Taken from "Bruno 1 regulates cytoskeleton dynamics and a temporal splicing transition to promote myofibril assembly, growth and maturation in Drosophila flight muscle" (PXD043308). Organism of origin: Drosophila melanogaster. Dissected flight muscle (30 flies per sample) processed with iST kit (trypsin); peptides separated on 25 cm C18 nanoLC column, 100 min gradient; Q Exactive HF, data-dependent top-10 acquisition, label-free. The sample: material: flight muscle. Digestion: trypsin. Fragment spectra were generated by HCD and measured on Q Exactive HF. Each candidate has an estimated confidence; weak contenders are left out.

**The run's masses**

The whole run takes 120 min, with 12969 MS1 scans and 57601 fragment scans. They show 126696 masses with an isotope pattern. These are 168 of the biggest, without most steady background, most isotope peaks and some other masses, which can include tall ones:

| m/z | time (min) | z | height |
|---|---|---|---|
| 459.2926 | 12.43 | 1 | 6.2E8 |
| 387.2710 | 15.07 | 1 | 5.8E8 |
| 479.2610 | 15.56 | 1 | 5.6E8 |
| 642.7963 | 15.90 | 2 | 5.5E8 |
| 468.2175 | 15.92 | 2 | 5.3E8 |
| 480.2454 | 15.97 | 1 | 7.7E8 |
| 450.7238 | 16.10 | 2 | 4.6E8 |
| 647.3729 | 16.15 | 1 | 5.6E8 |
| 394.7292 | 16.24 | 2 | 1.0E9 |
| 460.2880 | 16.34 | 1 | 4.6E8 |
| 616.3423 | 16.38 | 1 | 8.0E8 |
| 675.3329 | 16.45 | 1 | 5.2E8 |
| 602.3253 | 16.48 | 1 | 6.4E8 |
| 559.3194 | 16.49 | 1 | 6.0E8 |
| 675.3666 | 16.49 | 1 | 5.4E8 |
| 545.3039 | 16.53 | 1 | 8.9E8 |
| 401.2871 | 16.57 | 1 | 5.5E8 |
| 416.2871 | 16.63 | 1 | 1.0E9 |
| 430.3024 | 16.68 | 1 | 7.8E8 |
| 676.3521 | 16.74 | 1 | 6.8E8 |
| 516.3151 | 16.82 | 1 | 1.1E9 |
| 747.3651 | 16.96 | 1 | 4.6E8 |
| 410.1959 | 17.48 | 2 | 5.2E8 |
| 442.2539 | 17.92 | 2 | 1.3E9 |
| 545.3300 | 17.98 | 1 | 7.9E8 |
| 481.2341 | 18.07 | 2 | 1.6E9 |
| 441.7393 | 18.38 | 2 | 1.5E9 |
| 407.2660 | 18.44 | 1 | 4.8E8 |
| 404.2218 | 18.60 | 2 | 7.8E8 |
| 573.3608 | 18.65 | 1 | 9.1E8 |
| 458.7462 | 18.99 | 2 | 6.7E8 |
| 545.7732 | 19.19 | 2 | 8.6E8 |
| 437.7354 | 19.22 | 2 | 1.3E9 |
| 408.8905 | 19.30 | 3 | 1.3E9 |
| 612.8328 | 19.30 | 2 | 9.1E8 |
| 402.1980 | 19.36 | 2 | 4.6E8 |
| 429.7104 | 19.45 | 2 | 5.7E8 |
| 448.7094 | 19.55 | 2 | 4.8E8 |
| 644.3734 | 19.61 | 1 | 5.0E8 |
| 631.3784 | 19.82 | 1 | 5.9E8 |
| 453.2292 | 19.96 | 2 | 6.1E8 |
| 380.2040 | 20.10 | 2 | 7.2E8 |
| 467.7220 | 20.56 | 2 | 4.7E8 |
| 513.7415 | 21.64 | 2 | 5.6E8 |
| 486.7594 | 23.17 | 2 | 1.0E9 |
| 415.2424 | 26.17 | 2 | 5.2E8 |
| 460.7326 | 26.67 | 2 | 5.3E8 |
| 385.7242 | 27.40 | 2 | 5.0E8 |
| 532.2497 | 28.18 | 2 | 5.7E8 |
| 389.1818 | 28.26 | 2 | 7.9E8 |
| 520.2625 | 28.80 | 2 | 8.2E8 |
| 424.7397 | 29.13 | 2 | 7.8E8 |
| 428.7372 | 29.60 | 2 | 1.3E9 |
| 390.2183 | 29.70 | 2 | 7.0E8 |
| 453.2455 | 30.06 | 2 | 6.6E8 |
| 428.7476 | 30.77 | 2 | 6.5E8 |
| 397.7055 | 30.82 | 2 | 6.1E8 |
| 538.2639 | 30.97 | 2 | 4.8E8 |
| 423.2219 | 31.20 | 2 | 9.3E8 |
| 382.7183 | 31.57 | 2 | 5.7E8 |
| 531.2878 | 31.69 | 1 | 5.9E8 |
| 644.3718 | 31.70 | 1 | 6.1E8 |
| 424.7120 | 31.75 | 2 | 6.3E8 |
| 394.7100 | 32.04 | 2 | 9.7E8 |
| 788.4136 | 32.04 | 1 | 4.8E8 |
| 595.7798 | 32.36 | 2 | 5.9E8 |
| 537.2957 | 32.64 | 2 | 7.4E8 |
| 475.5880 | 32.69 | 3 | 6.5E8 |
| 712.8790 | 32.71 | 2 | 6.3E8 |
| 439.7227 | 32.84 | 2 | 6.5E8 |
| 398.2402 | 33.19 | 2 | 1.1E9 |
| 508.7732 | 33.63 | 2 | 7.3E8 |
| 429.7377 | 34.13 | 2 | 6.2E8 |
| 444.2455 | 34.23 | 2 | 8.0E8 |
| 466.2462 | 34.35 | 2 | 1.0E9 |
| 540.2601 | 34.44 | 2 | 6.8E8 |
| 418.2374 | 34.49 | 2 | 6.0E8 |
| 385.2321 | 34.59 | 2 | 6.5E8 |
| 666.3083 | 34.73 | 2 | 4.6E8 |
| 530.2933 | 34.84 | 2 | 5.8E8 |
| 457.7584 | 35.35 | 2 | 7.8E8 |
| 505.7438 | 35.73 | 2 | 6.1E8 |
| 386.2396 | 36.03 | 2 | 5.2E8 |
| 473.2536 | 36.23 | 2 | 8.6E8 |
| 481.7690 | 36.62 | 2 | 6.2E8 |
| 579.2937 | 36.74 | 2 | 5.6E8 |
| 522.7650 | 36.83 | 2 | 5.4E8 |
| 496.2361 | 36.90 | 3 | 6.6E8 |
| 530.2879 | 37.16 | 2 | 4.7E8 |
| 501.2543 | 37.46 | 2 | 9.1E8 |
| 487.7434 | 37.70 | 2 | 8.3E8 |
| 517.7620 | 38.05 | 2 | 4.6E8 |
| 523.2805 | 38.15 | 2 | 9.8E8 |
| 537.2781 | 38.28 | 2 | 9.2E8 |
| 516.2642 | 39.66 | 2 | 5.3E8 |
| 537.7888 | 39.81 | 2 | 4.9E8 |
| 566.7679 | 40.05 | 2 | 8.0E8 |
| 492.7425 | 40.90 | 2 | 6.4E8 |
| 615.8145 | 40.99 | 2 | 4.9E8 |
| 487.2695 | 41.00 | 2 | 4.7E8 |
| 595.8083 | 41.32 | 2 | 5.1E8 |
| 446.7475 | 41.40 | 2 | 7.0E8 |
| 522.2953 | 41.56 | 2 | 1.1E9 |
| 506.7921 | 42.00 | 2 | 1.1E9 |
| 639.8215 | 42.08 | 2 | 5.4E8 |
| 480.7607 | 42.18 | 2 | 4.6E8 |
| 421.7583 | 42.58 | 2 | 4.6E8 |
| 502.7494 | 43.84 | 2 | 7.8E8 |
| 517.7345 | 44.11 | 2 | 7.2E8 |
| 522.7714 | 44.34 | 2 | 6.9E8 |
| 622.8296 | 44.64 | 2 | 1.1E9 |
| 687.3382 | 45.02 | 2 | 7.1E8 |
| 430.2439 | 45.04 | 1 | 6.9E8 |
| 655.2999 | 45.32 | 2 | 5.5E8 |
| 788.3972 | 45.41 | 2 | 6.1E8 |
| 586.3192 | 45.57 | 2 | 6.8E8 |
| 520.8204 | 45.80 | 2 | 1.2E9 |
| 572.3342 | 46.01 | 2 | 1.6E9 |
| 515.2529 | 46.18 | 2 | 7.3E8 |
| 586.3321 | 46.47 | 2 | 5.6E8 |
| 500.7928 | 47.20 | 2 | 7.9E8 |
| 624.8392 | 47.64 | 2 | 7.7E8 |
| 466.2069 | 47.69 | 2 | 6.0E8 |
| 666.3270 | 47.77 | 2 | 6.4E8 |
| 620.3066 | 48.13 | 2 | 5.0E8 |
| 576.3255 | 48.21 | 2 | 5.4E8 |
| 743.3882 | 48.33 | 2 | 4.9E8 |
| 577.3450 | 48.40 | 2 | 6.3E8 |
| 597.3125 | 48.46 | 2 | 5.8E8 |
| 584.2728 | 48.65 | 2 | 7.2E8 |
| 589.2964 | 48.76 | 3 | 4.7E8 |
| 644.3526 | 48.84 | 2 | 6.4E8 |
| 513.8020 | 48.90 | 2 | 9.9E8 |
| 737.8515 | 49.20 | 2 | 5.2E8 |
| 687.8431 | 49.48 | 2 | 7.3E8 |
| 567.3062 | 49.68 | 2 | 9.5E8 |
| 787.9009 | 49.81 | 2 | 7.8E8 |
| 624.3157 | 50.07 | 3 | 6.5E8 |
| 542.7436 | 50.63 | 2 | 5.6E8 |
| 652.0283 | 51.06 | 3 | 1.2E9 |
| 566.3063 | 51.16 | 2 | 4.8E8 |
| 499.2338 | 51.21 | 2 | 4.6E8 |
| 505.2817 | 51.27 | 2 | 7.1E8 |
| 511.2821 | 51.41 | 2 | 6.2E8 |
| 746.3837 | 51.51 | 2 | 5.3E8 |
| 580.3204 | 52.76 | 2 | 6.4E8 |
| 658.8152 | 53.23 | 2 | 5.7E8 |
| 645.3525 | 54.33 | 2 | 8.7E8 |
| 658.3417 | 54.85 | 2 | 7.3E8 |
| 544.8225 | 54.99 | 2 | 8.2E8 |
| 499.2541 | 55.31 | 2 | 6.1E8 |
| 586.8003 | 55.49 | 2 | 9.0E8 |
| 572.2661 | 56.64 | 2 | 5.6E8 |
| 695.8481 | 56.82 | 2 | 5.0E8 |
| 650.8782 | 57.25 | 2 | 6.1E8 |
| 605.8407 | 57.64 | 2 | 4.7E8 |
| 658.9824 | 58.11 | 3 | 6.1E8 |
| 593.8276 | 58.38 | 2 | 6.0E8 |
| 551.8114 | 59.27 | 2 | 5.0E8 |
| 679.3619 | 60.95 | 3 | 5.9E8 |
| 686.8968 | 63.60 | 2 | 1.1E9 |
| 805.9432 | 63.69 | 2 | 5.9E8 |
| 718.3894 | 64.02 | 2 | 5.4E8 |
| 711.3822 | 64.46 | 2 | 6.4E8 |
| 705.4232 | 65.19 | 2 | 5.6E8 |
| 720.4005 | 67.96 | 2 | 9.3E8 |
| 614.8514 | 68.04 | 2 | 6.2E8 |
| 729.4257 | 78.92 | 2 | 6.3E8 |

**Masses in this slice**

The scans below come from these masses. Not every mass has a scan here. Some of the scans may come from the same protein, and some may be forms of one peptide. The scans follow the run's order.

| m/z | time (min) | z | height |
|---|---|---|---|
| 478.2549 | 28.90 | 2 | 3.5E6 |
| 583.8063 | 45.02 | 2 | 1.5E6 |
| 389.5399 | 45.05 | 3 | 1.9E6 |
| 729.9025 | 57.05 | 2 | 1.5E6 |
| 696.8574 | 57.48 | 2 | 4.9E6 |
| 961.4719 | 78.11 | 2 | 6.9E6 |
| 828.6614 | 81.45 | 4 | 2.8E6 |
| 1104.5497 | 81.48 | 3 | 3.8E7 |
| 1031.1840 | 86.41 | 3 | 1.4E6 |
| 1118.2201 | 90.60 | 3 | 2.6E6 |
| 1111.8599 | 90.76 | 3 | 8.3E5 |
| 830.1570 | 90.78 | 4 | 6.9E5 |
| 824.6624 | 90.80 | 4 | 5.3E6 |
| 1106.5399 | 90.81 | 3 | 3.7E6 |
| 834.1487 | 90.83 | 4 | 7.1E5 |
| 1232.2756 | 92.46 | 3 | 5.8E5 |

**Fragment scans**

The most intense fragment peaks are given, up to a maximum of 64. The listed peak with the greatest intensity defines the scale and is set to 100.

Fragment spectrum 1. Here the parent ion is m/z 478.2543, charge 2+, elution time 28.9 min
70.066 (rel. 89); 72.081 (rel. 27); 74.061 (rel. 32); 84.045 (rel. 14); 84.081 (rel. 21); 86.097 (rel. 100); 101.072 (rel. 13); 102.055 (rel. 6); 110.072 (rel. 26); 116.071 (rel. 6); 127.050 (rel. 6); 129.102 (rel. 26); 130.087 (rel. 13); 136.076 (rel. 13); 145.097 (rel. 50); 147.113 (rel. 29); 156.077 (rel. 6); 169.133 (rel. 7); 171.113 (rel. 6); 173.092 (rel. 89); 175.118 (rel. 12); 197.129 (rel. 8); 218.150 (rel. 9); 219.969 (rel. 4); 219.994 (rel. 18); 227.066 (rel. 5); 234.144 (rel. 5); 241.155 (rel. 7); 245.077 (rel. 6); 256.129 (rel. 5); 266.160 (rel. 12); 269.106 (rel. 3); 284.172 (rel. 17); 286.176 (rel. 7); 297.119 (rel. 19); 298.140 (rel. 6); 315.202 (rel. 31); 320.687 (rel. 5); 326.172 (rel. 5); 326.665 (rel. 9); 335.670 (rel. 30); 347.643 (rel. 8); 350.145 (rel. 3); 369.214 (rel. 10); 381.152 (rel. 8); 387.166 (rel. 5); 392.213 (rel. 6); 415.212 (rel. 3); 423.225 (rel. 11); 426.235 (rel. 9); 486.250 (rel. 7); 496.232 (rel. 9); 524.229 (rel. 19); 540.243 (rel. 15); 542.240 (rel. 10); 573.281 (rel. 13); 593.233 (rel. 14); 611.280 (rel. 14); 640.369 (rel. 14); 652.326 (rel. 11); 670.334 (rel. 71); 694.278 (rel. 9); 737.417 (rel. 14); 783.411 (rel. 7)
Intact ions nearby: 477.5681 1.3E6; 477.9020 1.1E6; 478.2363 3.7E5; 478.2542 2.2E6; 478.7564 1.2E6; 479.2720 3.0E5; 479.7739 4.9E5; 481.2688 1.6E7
Peptide candidates:
  TALPSAMHK: confident, 99%
Source protein: Transmembrane 4 superfamily, isoform C (TM4SF, A0A0B4KFZ4)
Annotated peaks: 70.066 -> immonium P, 74.061 -> a1, 84.081 -> immonium K-NH3, 86.097 -> immonium L/I, 110.072 -> immonium H, 129.102 -> y1-H2O, 130.087 -> y1-NH3, 145.097 -> a2, 147.113 -> y1, 173.092 -> b2, 256.129 -> internal-PSA, 266.160 -> y2-H2O, 269.106 -> internal-MH, 284.172 -> y2, 286.176 -> b3, 326.665 -> y6-H2O++, 335.670 -> y6++, 369.214 -> internal-ALPS, 392.213 -> y7++, 415.212 -> y3, 486.250 -> y4, 524.229 -> internal-PSAMH, 573.281 -> y5, 652.326 -> y6-H2O, 670.334 -> y6, 783.411 -> y7
Likely co-fragmented peptide: TPDHQDPPVEPAK, 3+, precursor 477.57. Ions: 218.150 -> y2, 315.202 -> y3, 640.369 -> y6, 694.278 -> b6, 737.417 -> y7

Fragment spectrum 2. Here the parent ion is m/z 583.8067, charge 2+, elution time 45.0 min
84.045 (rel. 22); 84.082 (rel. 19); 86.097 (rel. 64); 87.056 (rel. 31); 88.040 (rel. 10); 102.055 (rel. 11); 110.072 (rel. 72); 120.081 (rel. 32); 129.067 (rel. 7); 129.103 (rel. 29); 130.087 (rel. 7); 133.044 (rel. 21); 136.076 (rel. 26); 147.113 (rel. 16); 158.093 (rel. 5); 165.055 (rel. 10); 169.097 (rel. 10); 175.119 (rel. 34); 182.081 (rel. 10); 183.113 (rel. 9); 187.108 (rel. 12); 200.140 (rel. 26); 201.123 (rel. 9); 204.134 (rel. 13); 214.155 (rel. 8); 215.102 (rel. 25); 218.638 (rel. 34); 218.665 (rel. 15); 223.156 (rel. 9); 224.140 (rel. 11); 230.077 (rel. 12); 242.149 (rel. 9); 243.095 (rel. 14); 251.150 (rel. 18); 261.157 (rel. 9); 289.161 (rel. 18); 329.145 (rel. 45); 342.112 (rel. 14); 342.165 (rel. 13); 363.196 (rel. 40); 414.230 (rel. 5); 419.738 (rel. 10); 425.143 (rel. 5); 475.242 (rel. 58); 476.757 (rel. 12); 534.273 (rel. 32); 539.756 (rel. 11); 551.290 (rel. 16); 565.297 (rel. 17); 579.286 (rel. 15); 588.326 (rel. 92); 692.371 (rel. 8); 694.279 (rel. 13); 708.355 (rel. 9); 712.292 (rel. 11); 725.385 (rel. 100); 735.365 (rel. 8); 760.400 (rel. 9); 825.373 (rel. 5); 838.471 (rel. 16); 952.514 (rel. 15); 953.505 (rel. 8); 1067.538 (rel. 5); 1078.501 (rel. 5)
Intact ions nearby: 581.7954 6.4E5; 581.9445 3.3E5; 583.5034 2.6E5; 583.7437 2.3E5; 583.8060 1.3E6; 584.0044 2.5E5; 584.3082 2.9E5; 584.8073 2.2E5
Peptide candidates:
  VDNLHLWNR: confident, 99%
Source protein: Transmembrane 4 superfamily, isoform C (TM4SF, A0A0B4KFZ4)
Annotated peaks: 86.097 -> immonium L/I, 87.056 -> immonium N, 88.040 -> immonium D, 110.072 -> immonium H, 158.093 -> y1-NH3, 175.119 -> y1, 187.108 -> a2, 215.102 -> b2, 223.156 -> internal-LH-CO, 230.077 -> internal-DN, 251.150 -> internal-LH, 289.161 -> y2, 329.145 -> b3, 363.196 -> y5++, 419.738 -> y6++, 475.242 -> y3, 476.757 -> y7++, 534.273 -> y8++, 551.290 -> a5, 579.286 -> b5, 588.326 -> y4, 692.371 -> b6, 708.355 -> y5-NH3, 725.385 -> y5, 838.471 -> y6, 952.514 -> y7, 1067.538 -> y8

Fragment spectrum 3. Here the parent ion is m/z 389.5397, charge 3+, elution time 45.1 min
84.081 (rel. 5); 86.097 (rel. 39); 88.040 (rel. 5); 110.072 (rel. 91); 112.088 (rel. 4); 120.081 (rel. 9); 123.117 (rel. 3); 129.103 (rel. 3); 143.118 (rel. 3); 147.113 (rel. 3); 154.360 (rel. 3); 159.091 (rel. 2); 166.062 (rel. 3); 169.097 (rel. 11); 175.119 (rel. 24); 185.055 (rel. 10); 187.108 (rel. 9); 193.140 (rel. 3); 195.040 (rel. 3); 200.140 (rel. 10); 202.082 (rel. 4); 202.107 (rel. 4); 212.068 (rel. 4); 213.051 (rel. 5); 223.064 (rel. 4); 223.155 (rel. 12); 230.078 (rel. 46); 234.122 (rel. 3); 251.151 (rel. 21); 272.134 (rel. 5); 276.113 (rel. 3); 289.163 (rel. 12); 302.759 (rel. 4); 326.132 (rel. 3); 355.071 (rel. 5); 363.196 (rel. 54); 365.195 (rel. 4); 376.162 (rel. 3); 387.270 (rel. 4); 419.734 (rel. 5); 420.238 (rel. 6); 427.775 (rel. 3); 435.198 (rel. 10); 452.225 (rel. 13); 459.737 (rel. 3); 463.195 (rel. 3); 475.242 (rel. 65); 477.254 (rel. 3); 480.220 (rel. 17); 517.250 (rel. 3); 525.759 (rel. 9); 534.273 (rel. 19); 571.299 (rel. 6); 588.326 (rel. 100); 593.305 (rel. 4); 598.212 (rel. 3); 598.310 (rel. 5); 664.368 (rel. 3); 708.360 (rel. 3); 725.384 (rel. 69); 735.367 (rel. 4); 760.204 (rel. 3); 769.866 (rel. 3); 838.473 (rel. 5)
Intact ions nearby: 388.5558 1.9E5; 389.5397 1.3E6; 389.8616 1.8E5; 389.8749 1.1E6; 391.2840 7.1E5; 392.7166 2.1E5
Same neutral mass as scan 2, in a different charge state and at about the same time. Shared peaks include scan 2's y2, y3, y4, y5, y5++, y6, y6++ and y8++.
Peptide candidates:
  VDNLHLWNR: confident, 99%
Source protein: Transmembrane 4 superfamily, isoform C (TM4SF, A0A0B4KFZ4)
Annotated peaks: 86.097 -> immonium L/I, 88.040 -> immonium D, 110.072 -> immonium H, 112.088 -> immonium R-NH3, 159.091 -> immonium W, 175.119 -> y1, 187.108 -> a2, 202.082 -> internal-DN-CO, 223.155 -> internal-LH-CO, 230.078 -> internal-DN, 251.151 -> internal-LH, 272.134 -> y2-NH3, 289.163 -> y2, 363.196 -> y5++, 365.195 -> internal-NLH, 419.734 -> y6++, 475.242 -> y3, 480.220 -> internal-DNLH, 525.759 -> y8-NH3++, 534.273 -> y8++, 571.299 -> y4-NH3, 588.326 -> y4, 708.360 -> y5-NH3, 725.384 -> y5, 838.473 -> y6

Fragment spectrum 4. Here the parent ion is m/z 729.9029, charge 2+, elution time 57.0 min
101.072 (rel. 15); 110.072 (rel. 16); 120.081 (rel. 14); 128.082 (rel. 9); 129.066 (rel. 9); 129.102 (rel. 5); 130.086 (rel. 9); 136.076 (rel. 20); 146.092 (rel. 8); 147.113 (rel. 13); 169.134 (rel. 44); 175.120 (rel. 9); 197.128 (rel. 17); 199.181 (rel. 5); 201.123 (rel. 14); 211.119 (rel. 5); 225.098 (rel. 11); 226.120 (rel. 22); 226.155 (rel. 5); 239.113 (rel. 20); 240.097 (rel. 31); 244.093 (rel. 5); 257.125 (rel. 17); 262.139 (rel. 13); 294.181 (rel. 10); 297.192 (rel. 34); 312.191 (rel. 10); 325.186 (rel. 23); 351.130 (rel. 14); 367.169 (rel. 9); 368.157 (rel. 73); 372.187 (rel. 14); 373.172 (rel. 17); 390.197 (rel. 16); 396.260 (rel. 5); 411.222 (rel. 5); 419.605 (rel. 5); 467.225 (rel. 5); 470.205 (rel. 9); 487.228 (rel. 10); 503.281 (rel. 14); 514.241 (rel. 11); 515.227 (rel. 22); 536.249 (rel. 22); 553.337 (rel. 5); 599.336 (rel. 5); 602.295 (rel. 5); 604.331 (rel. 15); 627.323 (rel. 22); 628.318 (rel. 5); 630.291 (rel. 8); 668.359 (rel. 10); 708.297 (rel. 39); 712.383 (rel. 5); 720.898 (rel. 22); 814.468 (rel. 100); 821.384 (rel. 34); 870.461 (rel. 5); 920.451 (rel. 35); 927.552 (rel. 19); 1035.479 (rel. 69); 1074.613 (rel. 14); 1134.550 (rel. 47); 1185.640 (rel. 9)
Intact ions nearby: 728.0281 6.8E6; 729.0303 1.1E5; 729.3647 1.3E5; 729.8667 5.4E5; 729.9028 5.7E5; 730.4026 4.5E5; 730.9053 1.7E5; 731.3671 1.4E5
Peptide candidates:
  QQQFLPLTIQDK: confident, 99%
Source protein: Transmembrane 4 superfamily, isoform C (TM4SF, A0A0B4KFZ4)
Annotated peaks: 101.072 -> a1, 120.081 -> immonium F, 129.102 -> y1-H2O, 130.086 -> y1-NH3, 147.113 -> y1, 239.113 -> b2-H2O, 240.097 -> b2-NH3, 244.093 -> internal-QD, 257.125 -> b2, 262.139 -> y2, 294.181 -> internal-PLT-H2O, 312.191 -> internal-PLT, 367.169 -> b3-H2O, 368.157 -> b3-NH3, 372.187 -> y3-H2O, 373.172 -> y3-NH3, 390.197 -> y3, 503.281 -> y4, 514.241 -> b4-H2O, 515.227 -> b4-NH3, 553.337 -> internal-PLTIQ, 604.331 -> y5, 627.323 -> b5-H2O, 668.359 -> internal-PLTIQD, 720.898 -> precursor-H2O++, 814.468 -> y7, 927.552 -> y8, 1074.613 -> y9, 1185.640 -> y10-NH3

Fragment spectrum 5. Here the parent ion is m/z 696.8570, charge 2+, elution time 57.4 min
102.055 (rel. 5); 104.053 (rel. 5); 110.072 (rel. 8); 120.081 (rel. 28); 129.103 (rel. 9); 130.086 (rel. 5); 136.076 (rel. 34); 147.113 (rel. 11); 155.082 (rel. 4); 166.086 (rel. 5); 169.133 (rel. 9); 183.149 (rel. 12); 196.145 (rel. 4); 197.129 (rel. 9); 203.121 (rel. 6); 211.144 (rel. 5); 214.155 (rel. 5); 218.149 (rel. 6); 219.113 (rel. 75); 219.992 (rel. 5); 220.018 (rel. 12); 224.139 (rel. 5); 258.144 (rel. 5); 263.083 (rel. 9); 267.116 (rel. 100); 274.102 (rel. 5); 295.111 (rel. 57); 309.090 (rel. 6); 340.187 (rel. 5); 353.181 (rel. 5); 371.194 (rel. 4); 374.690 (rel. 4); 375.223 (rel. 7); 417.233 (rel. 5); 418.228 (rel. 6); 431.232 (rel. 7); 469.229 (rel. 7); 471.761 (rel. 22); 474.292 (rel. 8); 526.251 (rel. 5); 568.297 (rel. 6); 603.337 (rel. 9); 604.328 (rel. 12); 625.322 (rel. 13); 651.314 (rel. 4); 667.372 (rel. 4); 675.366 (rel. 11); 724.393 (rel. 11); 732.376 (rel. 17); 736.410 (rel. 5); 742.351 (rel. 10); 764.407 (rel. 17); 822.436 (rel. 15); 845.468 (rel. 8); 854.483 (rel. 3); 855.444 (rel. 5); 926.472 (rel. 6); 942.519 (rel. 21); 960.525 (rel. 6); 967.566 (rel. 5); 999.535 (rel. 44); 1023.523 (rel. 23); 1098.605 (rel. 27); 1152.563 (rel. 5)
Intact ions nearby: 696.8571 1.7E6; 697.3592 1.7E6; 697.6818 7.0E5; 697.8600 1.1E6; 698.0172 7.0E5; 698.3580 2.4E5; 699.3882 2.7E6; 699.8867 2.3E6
Peptide candidates:
  YMVGPIEEVVEK: confident, 99%
Source protein: ATP synthase subunit beta, mitochondrial (ATPsynbeta, Q05825)
Annotated peaks: 102.055 -> immonium E, 104.053 -> immonium M, 129.103 -> y1-H2O, 130.086 -> y1-NH3, 136.076 -> immonium Y, 147.113 -> y1, 155.082 -> internal-GP, 183.149 -> internal-PI-CO, 211.144 -> internal-PI, 258.144 -> y2-H2O, 267.116 -> a2, 295.111 -> b2, 340.187 -> internal-PIE, 375.223 -> y3, 469.229 -> internal-PIEE, 471.761 -> y8++, 474.292 -> y4, 568.297 -> internal-PIEEV, 603.337 -> y5, 732.376 -> y6, 845.468 -> y7, 942.519 -> y8, 999.535 -> y9, 1098.605 -> y10

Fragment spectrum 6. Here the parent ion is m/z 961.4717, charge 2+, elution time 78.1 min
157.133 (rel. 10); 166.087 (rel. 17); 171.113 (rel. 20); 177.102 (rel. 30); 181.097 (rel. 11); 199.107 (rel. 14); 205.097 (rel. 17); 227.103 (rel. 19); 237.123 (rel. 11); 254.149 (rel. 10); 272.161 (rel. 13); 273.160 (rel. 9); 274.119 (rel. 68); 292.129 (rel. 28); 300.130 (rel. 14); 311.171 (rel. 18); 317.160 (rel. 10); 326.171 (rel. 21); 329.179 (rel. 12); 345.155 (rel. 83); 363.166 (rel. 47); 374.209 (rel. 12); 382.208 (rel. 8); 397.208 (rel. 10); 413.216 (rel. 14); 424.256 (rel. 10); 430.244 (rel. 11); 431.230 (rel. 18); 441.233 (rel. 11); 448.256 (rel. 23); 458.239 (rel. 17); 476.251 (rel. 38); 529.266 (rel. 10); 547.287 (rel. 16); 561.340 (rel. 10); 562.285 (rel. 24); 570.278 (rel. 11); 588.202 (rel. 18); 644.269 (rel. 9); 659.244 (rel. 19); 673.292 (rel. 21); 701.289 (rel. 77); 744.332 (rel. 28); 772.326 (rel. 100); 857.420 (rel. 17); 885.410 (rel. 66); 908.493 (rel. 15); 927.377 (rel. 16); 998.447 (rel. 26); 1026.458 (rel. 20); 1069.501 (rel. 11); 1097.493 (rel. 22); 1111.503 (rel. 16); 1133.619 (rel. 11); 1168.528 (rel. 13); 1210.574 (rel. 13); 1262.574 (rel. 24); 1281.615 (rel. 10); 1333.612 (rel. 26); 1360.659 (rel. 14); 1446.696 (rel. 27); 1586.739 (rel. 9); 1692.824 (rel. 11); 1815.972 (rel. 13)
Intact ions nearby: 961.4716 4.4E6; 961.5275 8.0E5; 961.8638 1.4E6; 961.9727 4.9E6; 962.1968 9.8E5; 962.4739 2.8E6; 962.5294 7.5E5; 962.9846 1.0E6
Peptide candidates:
  GFSAILAGDYDHLPEVAF: confident, 99%
Source protein: ATP synthase subunit beta, mitochondrial (ATPsynbeta, Q05825)
Annotated peaks: 166.087 -> y1, 177.102 -> a2, 205.097 -> b2, 237.123 -> y2, 254.149 -> internal-SAI-H2O, 272.161 -> internal-SAI, 274.119 -> b3-H2O, 292.129 -> b3, 326.171 -> internal-PEV, 345.155 -> b4-H2O, 363.166 -> b4, 397.208 -> internal-PEVA, 448.256 -> a5, 458.239 -> b5-H2O, 476.251 -> b5, 562.285 -> y5, 1262.574 -> y11, 1333.612 -> y12, 1360.659 -> b13, 1446.696 -> y13, 1586.739 -> b15

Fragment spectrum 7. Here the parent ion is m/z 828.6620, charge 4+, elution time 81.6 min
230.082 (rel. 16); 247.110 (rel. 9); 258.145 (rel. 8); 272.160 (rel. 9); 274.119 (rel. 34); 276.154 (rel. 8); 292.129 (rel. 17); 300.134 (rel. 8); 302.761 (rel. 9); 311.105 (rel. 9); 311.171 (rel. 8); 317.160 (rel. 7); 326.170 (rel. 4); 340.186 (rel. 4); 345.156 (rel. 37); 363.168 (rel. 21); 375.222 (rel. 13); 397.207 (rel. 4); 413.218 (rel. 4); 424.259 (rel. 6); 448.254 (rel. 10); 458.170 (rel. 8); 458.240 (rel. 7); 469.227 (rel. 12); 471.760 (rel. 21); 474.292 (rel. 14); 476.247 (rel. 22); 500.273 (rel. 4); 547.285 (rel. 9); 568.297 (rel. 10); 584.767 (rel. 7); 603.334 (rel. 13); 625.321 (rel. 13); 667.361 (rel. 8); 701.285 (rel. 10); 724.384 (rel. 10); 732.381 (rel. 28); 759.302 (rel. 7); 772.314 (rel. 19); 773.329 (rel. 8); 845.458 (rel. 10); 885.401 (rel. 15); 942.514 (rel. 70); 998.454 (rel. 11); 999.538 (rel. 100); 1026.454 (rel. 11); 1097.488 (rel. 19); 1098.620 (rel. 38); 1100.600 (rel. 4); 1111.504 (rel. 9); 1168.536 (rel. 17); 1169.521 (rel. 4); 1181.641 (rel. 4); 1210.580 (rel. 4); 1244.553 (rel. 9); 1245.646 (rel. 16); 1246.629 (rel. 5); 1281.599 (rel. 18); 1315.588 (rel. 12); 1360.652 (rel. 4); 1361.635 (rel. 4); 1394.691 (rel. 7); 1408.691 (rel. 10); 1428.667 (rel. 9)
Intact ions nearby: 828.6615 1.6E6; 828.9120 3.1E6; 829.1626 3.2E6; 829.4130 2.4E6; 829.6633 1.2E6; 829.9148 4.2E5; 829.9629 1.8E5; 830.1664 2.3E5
Compared with scan 6, this peptide measures about 1389.69 Da heavier. The peaks in common include scan 6's b3, b4, b5 and b13.
Peptide candidates:
  GFSAILAGDYDHLPEVAFYM(ox)VGPIEEVVEK: confident, 99%
Source protein: ATP synthase subunit beta, mitochondrial (ATPsynbeta, Q05825)
Annotated peaks: 247.110 -> internal-M(ox)V, 258.145 -> y2-H2O, 272.160 -> internal-SAI, 274.119 -> b3-H2O, 276.154 -> y2, 292.129 -> b3, 311.105 -> internal-YM(ox), 326.170 -> internal-PEV, 340.186 -> internal-LPE, 345.156 -> b4-H2O, 363.168 -> b4, 375.222 -> y3, 397.207 -> internal-PEVA, 448.254 -> a5, 458.240 -> b5-H2O, 469.227 -> internal-PIEE, 471.760 -> y8++, 474.292 -> y4, 476.247 -> b5, 500.273 -> y9++, 568.297 -> internal-PIEEV, 603.334 -> y5, 667.361 -> internal-PIEEVV, 732.381 -> y6, 845.458 -> y7, 942.514 -> y8, 999.538 -> y9, 1098.620 -> y10, 1181.641 -> y11-CH4SO, 1245.646 -> y11, 1281.599 -> b24-H2O++, 1360.652 -> b13, 1408.691 -> y12

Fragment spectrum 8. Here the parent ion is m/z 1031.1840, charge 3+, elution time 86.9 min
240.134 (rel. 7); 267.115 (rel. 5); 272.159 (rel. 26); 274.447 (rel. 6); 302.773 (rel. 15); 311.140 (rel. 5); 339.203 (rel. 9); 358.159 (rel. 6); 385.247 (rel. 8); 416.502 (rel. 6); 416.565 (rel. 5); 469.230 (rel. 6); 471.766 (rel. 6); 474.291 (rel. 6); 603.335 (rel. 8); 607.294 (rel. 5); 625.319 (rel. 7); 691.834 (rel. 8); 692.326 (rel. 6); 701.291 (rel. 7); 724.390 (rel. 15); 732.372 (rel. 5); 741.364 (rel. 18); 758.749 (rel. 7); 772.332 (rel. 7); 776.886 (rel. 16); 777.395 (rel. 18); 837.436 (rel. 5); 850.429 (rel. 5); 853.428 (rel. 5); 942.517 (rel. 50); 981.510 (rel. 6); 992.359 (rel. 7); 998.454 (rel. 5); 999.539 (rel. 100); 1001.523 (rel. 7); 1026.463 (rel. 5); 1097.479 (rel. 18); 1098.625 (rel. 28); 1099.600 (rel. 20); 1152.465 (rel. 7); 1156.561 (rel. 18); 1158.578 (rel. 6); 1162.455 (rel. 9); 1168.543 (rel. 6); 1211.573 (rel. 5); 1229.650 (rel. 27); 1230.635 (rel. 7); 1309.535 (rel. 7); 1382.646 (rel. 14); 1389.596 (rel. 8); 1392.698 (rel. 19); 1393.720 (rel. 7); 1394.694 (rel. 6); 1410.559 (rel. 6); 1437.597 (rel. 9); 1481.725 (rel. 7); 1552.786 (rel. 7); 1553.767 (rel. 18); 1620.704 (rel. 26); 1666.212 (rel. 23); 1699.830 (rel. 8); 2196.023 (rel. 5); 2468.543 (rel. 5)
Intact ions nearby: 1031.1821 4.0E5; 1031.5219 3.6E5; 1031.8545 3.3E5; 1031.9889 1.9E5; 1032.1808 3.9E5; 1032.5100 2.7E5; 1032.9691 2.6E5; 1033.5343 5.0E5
Against scan 5, the neutral mass is about 1698.83 Da heavier. Shared peaks include that scan's y4, y5, y6, y8, y8++, y9 and y10.
Peptide candidates:
  SAILAGDYDHLPEVAFYMVGPIEEVVEK: confident, 99%
Source protein: ATP synthase subunit beta, mitochondrial (ATPsynbeta, Q05825)
Annotated peaks: 272.159 -> b3, 311.140 -> internal-FY, 358.159 -> internal-EEV, 385.247 -> b4, 469.230 -> internal-PIEE, 471.766 -> y8++, 474.291 -> y4, 603.335 -> y5, 691.834 -> b13++, 732.372 -> y6, 741.364 -> b14++, 776.886 -> b15++, 850.429 -> b16++, 942.517 -> y8, 981.510 -> y9-H2O, 999.539 -> y9, 1098.625 -> y10, 1156.561 -> b11, 1229.650 -> y11, 1382.646 -> b13, 1392.698 -> y12, 1481.725 -> b14, 1552.786 -> b15, 1699.830 -> b16

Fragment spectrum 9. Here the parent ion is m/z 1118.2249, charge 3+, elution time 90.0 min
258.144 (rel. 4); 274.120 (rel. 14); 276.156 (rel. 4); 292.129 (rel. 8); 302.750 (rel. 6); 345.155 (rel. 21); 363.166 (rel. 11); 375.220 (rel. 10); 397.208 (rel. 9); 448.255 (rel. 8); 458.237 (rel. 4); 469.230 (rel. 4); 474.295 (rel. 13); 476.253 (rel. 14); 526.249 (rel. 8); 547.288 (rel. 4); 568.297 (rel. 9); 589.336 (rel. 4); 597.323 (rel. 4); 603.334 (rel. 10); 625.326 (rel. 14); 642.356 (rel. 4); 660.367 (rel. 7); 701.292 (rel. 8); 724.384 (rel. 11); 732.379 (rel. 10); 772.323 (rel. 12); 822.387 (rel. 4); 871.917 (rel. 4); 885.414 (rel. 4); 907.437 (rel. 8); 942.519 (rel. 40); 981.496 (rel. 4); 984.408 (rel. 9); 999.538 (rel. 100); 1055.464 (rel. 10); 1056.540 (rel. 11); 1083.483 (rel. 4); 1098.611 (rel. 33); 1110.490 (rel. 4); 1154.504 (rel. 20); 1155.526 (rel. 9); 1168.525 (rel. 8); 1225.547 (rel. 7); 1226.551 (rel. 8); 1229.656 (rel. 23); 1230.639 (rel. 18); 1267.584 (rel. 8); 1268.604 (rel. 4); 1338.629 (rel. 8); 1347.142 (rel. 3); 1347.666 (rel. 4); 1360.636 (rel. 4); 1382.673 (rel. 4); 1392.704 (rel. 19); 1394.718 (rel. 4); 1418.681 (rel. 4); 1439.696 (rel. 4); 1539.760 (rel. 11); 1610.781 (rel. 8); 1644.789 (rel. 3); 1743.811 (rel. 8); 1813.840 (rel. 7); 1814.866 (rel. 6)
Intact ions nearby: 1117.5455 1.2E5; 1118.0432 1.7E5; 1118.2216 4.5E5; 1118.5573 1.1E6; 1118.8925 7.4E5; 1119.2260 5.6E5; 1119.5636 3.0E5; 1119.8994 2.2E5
Peptide candidates:
  GFSAILAGDYDHLPE(cam)VAFYMVGPIEEVVEK: possible, 45%
  GFSAILAGDYDH(cam)LPEVAFYMVGPIEEVVEK: unlikely, 25%
The peaks do not settle the modification site.
Source protein: ATP synthase subunit beta, mitochondrial (ATPsynbeta, Q05825), if the peptide is right
Annotated peaks, assuming the first: 258.144 -> y2-H2O, 274.120 -> b3-H2O, 276.156 -> y2, 292.129 -> b3, 345.155 -> b4-H2O, 363.166 -> b4, 375.220 -> y3, 397.208 -> internal-LPE(cam), 448.255 -> a5, 458.237 -> b5-H2O, 469.230 -> internal-PIEE, 474.295 -> y4, 476.253 -> b5, 568.297 -> internal-PIEEV, 589.336 -> b6, 603.334 -> y5, 642.356 -> b7-H2O, 660.367 -> b7, 732.379 -> y6, 822.387 -> b15++, 871.917 -> b16++, 907.437 -> b17++, 942.519 -> y8, 999.538 -> y9, 1098.611 -> y10, 1110.490 -> b11, 1229.656 -> y11, 1338.629 -> y23-NH3++, 1347.142 -> y23++, 1360.636 -> b13, 1382.673 -> y24++, 1392.704 -> y12, 1439.696 -> b14-H2O, 1539.760 -> y13, 1813.840 -> b17

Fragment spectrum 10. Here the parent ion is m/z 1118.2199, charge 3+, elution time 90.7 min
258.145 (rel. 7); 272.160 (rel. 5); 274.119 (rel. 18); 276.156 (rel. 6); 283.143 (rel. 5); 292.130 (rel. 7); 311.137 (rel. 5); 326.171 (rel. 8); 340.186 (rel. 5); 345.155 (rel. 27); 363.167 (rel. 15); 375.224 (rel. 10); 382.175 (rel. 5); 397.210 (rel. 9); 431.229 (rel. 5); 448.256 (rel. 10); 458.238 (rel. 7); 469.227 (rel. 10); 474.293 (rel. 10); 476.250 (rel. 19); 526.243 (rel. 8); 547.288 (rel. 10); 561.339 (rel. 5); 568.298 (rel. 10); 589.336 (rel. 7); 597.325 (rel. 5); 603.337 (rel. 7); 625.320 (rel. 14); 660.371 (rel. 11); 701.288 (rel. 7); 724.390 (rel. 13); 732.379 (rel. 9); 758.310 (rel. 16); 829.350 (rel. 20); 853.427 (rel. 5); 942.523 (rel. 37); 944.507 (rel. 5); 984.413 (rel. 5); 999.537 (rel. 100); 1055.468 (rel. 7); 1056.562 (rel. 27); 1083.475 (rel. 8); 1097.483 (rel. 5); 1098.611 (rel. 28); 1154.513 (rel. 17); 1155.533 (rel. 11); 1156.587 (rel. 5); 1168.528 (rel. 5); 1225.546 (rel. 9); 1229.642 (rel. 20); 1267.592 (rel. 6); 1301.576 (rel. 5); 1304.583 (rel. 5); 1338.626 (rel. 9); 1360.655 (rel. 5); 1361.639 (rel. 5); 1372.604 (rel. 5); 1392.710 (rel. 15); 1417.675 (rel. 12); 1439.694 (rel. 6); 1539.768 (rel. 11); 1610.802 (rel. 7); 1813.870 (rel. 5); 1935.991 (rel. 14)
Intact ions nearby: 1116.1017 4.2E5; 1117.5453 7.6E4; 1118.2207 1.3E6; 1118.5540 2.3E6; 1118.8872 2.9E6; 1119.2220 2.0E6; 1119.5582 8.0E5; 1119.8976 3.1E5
Against scan 7, this peptide measures about 41.02 Da heavier. Recurring here: that scan's y2, y3, y4, y5, y6, y8, y9 and y10.
Peptide candidates:
  GFSAILAGDYDH(cam)LPEVAFYMVGPIEEVVEK: likely, 65%
  GFSAILAGD(cam)YDHLPEVAFYMVGPIEEVVEK: unlikely, 5%
  GFSAILAGDYD(cam)HLPEVAFYMVGPIEEVVEK: unlikely, 5%
The peaks do not settle the modification site.
Source protein: ATP synthase subunit beta, mitochondrial (ATPsynbeta, Q05825), if the peptide is right
Annotated peaks, assuming the first: 258.145 -> y2-H2O, 272.160 -> internal-SAI, 274.119 -> b3-H2O, 276.156 -> y2, 283.143 -> internal-FY-CO, 292.130 -> b3, 311.137 -> internal-FY, 326.171 -> internal-PEV, 340.186 -> internal-LPE, 345.155 -> b4-H2O, 363.167 -> b4, 375.224 -> y3, 382.175 -> internal-AFY, 397.210 -> internal-PEVA, 448.256 -> a5, 458.238 -> b5-H2O, 469.227 -> internal-PIEE, 474.293 -> y4, 476.250 -> b5, 561.339 -> a6, 568.298 -> internal-PIEEV, 589.336 -> b6, 603.337 -> y5, 660.371 -> b7, 732.379 -> y6, 942.523 -> y8, 999.537 -> y9, 1098.611 -> y10, 1229.642 -> y11, 1304.583 -> b12, 1338.626 -> y23-NH3++, 1392.710 -> y12, 1417.675 -> b13, 1539.768 -> y13, 1610.802 -> y14, 1813.870 -> b17, 1935.991 -> y17

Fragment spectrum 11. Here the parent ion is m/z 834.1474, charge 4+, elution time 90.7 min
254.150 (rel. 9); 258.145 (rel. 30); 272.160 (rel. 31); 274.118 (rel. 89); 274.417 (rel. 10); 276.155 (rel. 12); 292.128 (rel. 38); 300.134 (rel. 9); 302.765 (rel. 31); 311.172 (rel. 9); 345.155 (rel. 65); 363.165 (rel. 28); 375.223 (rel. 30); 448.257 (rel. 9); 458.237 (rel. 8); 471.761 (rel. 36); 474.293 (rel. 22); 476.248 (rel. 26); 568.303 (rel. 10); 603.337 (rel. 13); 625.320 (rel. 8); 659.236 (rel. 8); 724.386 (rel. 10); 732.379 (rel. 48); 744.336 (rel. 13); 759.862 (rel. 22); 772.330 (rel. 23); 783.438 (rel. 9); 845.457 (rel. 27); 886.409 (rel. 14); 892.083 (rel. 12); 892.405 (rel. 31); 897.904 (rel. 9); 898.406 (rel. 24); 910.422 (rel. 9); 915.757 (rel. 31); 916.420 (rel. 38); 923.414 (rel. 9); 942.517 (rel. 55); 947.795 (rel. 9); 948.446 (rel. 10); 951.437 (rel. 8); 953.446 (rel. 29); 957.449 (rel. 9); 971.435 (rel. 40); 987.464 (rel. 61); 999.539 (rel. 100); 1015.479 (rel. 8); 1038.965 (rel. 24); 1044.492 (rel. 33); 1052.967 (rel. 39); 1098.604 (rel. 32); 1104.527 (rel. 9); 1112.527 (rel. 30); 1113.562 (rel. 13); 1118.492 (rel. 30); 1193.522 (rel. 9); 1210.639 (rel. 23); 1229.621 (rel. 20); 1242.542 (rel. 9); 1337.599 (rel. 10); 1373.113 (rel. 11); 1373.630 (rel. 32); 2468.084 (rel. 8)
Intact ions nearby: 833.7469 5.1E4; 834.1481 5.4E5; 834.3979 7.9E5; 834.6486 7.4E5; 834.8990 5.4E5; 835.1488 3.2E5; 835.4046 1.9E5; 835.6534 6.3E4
Relative to scan 7, this peptide measures about 21.94 Da heavier. Shared peaks include scan 7's y4, y5, y6, y7, y8, y8++, y9 and y10.
Peptide candidates:
  GFSAILAGDYDHLPEVAFYMVGPIEEVVEK + a calcium ion in place of two protons (+37.947 Da) (site open): probable, 90%
Source protein: ATP synthase subunit beta, mitochondrial (ATPsynbeta, Q05825)
Annotated peaks: 254.150 -> internal-VGP, 258.145 -> y2-H2O, 272.160 -> internal-SAI, 274.118 -> b3-H2O, 276.155 -> y2, 292.128 -> b3, 345.155 -> b4-H2O, 363.165 -> b4, 375.223 -> y3, 448.257 -> a5, 458.237 -> b5-H2O, 471.761 -> y8++, 474.293 -> y4, 476.248 -> b5, 603.337 -> y5, 732.379 -> y6, 845.457 -> y7, 892.083 -> y23+++, 897.904 -> b17++, 915.757 -> y24+++, 942.517 -> y8, 953.446 -> y25+++, 971.435 -> b18++, 987.464 -> y17++, 999.539 -> y9, 1052.967 -> b19++, 1098.604 -> y10, 1112.527 -> y19++, 1118.492 -> b20++, 1229.621 -> y11, 1337.599 -> y23++, 1373.113 -> y24++

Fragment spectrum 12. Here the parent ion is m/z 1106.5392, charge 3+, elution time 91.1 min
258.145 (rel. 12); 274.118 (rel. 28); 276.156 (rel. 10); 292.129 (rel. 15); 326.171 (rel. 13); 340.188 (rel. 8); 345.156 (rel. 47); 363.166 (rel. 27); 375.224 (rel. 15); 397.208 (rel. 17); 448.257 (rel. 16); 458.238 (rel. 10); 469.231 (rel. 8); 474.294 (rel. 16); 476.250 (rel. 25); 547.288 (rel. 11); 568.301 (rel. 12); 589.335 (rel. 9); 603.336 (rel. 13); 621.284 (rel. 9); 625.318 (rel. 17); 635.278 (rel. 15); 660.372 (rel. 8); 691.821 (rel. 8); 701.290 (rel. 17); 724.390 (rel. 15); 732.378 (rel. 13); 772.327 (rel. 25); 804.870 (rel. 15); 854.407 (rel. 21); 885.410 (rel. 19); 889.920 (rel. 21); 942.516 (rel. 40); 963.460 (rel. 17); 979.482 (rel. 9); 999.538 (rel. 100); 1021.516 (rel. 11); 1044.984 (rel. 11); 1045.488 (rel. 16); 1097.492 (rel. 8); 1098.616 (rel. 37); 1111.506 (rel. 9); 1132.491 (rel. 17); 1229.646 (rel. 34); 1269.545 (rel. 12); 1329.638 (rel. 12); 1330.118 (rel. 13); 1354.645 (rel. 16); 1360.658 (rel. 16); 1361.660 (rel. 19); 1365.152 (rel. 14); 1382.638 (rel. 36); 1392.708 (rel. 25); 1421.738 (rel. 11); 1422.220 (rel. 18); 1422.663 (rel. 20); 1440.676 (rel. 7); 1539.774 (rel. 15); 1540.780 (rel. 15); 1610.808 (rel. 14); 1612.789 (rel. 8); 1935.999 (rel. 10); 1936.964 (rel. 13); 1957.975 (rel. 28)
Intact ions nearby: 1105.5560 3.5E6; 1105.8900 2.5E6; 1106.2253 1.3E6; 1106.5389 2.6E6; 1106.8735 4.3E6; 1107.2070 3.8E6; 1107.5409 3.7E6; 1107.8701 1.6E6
Relative to scan 7, the neutral mass is about 5.98 Da heavier. Shared peaks include that scan's y2, y3, y4, y5, y6, y8, y9 and y10.
Peptide candidates:
  GFSAILAGDYDHLPEVAFYMVGPIEEVVEK, carrying a sodium ion in place of a proton (+21.982 Da) at an undetermined site: probable, 90%
Source protein: ATP synthase subunit beta, mitochondrial (ATPsynbeta, Q05825)
Annotated peaks: 258.145 -> y2-H2O, 274.118 -> b3-H2O, 276.156 -> y2, 292.129 -> b3, 326.171 -> internal-PEV, 340.188 -> internal-LPE, 345.156 -> b4-H2O, 363.166 -> b4, 375.224 -> y3, 397.208 -> internal-PEVA, 448.257 -> a5, 458.238 -> b5-H2O, 469.231 -> internal-PIEE, 474.294 -> y4, 476.250 -> b5, 568.301 -> internal-PIEEV, 589.335 -> b6, 603.336 -> y5, 635.278 -> b12++, 660.372 -> b7, 691.821 -> b13++, 732.378 -> y6, 804.870 -> b15++, 854.407 -> b9, 889.920 -> b17++, 942.516 -> y8, 963.460 -> b18++, 999.538 -> y9, 1044.984 -> b19++, 1045.488 -> b19++ M+1, 1098.616 -> y10, 1132.491 -> b11, 1229.646 -> y11, 1269.545 -> b12, 1329.638 -> y23++, 1354.645 -> a13, 1365.152 -> y24++, 1382.638 -> b13, 1392.708 -> y12, 1422.663 -> b26++, 1539.774 -> y13, 1540.780 -> y13 M+1, 1610.808 -> y14, 1935.999 -> y17

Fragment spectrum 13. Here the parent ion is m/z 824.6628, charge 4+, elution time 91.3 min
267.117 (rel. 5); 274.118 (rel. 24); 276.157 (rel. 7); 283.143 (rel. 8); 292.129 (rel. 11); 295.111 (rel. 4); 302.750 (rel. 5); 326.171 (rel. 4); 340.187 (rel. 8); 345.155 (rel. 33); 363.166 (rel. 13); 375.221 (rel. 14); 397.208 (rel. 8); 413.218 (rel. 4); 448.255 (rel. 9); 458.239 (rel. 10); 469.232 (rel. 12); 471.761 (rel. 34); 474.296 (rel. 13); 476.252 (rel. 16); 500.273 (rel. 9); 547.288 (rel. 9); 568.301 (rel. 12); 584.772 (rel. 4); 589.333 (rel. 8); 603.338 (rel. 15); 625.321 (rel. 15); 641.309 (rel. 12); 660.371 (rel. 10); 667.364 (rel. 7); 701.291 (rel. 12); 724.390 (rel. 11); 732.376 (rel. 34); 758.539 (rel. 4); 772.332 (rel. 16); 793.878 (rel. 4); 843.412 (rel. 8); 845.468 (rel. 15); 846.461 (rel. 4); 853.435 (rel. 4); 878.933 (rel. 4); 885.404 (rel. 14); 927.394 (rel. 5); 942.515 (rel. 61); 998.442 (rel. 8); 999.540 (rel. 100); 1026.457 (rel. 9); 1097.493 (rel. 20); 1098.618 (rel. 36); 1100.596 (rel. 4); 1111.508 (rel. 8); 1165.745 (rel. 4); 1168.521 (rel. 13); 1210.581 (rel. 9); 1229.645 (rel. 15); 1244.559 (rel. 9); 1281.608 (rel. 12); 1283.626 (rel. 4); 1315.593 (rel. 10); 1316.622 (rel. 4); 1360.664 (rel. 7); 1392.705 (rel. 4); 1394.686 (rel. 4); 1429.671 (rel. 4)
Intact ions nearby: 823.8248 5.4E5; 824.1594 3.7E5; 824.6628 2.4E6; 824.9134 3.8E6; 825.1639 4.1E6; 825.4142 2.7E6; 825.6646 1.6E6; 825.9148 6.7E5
Compared with scan 7, this peptide measures about 16.00 Da lighter. The peaks in common include that scan's y5, y6, y7, y8, y8++, y9, y9++ and y10. Shifted by that mass: scan 7's y11 to 1229.645, y12 to 1392.705.
Peptide candidates:
  GFSAILAGDYDHLPEVAFYMVGPIEEVVEK: confident, 99%
Source protein: ATP synthase subunit beta, mitochondrial (ATPsynbeta, Q05825)
Annotated peaks: 267.117 -> internal-YM-CO, 274.118 -> b3-H2O, 276.157 -> y2, 292.129 -> b3, 295.111 -> internal-YM, 326.171 -> internal-PEV, 340.187 -> internal-LPE, 345.155 -> b4-H2O, 363.166 -> b4, 375.221 -> y3, 397.208 -> internal-PEVA, 448.255 -> a5, 458.239 -> b5-H2O, 469.232 -> internal-PIEE, 471.761 -> y8++, 474.296 -> y4, 476.252 -> b5, 500.273 -> y9++, 568.301 -> internal-PIEEV, 589.333 -> b6, 603.338 -> y5, 660.371 -> b7, 667.364 -> internal-PIEEVV, 732.376 -> y6, 793.878 -> b15++, 843.412 -> b16++, 845.468 -> y7, 878.933 -> b17++, 942.515 -> y8, 999.540 -> y9, 1098.618 -> y10, 1229.645 -> y11, 1281.608 -> y22-NH3++, 1360.664 -> b13, 1392.705 -> y12

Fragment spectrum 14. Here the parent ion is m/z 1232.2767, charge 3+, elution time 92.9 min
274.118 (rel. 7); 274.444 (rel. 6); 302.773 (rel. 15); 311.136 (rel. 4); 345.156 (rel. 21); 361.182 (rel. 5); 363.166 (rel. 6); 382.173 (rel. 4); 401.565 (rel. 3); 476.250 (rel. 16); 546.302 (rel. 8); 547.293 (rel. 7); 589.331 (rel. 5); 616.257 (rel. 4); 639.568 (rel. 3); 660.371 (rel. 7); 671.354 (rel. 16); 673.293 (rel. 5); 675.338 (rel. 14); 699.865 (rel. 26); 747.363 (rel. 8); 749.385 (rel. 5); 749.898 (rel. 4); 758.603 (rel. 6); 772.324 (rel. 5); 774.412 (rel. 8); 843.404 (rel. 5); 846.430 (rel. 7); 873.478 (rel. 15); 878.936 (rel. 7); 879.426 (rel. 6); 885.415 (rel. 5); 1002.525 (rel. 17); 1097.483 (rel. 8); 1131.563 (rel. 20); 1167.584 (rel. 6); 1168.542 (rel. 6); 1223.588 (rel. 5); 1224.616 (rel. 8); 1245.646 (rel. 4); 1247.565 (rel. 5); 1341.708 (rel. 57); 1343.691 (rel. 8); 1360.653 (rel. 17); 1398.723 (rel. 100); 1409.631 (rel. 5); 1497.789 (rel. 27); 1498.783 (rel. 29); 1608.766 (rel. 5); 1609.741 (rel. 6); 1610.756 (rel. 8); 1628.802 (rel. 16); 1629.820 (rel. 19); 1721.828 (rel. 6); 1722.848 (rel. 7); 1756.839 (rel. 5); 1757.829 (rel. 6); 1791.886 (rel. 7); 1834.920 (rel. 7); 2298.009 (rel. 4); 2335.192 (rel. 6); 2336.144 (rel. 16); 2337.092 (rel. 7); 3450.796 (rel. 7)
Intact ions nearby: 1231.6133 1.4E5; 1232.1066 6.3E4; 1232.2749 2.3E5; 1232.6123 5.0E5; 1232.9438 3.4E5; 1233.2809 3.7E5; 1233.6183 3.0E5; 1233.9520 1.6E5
Compared with scan 13, the neutral mass is about 399.19 Da heavier. Shared peaks include scan 13's b4, b5, b6, b7, b13, b16++ and b17++. Moved by the same mass: that scan's y2 to 675.338 (y5 here), y3 to 774.412 (y6 here), y4 to 873.478 (y7 here), y5 to 1002.525 (y8 here), y6 to 1131.563 (y9 here).
Peptide candidates:
  GFSAILAGDYDHLPEVAFYMVGPIEEVVEK(cam)ADR: probable, 90%
Source protein: ATP synthase subunit beta, mitochondrial (ATPsynbeta, Q05825)
Annotated peaks: 274.118 -> b3-H2O, 345.156 -> b4-H2O, 361.182 -> y3, 363.166 -> b4, 382.173 -> internal-AFY, 476.250 -> b5, 546.302 -> y4, 589.331 -> b6, 660.371 -> b7, 671.354 -> y11++, 675.338 -> y5, 699.865 -> y12++, 749.385 -> y13++, 774.412 -> y6, 843.404 -> b16++, 873.478 -> y7, 878.936 -> b17++, 1002.525 -> y8, 1131.563 -> y9, 1168.542 -> b22-H2O++, 1224.616 -> y21++, 1247.565 -> b12, 1341.708 -> y11, 1360.653 -> b13, 1398.723 -> y12, 1497.789 -> y13, 1498.783 -> y13 M+1, 1628.802 -> y14, 1756.839 -> b17, 1757.829 -> b17 M+1, 1791.886 -> y15, 2335.192 -> y20, 2336.144 -> b22-H2O

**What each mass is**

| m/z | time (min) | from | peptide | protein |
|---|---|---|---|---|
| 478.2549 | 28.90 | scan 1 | TALPSAMHK | TM4SF |
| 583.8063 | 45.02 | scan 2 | VDNLHLWNR | TM4SF |
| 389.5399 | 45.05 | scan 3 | VDNLHLWNR | TM4SF |
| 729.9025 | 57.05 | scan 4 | QQQFLPLTIQDK | TM4SF |
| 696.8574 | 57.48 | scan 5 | YMVGPIEEVVEK | ATPsynbeta |
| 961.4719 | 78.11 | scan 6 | GFSAILAGDYDHLPEVAF | ATPsynbeta |
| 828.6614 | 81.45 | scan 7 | GFSAILAGDYDHLPEVAFYM(ox)VGPIEEVVEK | ATPsynbeta |
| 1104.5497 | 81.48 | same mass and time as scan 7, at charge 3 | GFSAILAGDYDHLPEVAFYM(ox)VGPIEEVVEK | ATPsynbeta |
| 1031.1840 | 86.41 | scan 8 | SAILAGDYDHLPEVAFYMVGPIEEVVEK | ATPsynbeta |
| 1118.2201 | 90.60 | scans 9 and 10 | GFSAILAGDYDH(cam)LPEVAFYMVGPIEEVVEK (uncertain) | ATPsynbeta, if the peptide is right |
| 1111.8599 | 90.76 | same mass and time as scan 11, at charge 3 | GFSAILAGDYDHLPEVAFYMVGPIEEVVEK + a calcium ion in place of two protons (+37.947 Da) (site open) | ATPsynbeta |
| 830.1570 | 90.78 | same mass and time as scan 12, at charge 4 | GFSAILAGDYDHLPEVAFYMVGPIEEVVEK and a sodium ion in place of a proton (+21.982 Da), position not fixed by the fragments | ATPsynbeta |
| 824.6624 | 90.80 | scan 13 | GFSAILAGDYDHLPEVAFYMVGPIEEVVEK | ATPsynbeta |
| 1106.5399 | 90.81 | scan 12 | GFSAILAGDYDHLPEVAFYMVGPIEEVVEK and a sodium ion in place of a proton (+21.982 Da), position not fixed by the fragments | ATPsynbeta |
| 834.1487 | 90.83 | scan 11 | GFSAILAGDYDHLPEVAFYMVGPIEEVVEK with a calcium ion in place of two protons (+37.947 Da); the site is not settled | ATPsynbeta |
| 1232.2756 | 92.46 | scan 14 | GFSAILAGDYDHLPEVAFYMVGPIEEVVEK(cam)ADR | ATPsynbeta |

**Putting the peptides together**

- Scans 1, 2, 3 and 4: 3 peptides of Transmembrane 4 superfamily, isoform C (TM4SF, A0A0B4KFZ4). These scans cover residues 135-143, 245-256 and 278-286 of its 292 residues.
- Scans 5, 6, 7, 8, 11, 12, 13 and 14: 5 peptides of ATP synthase subunit beta, mitochondrial (ATPsynbeta, Q05825). These scans cover residues 467-499 of its 505 residues. Scans 9 and 10 may belong here too.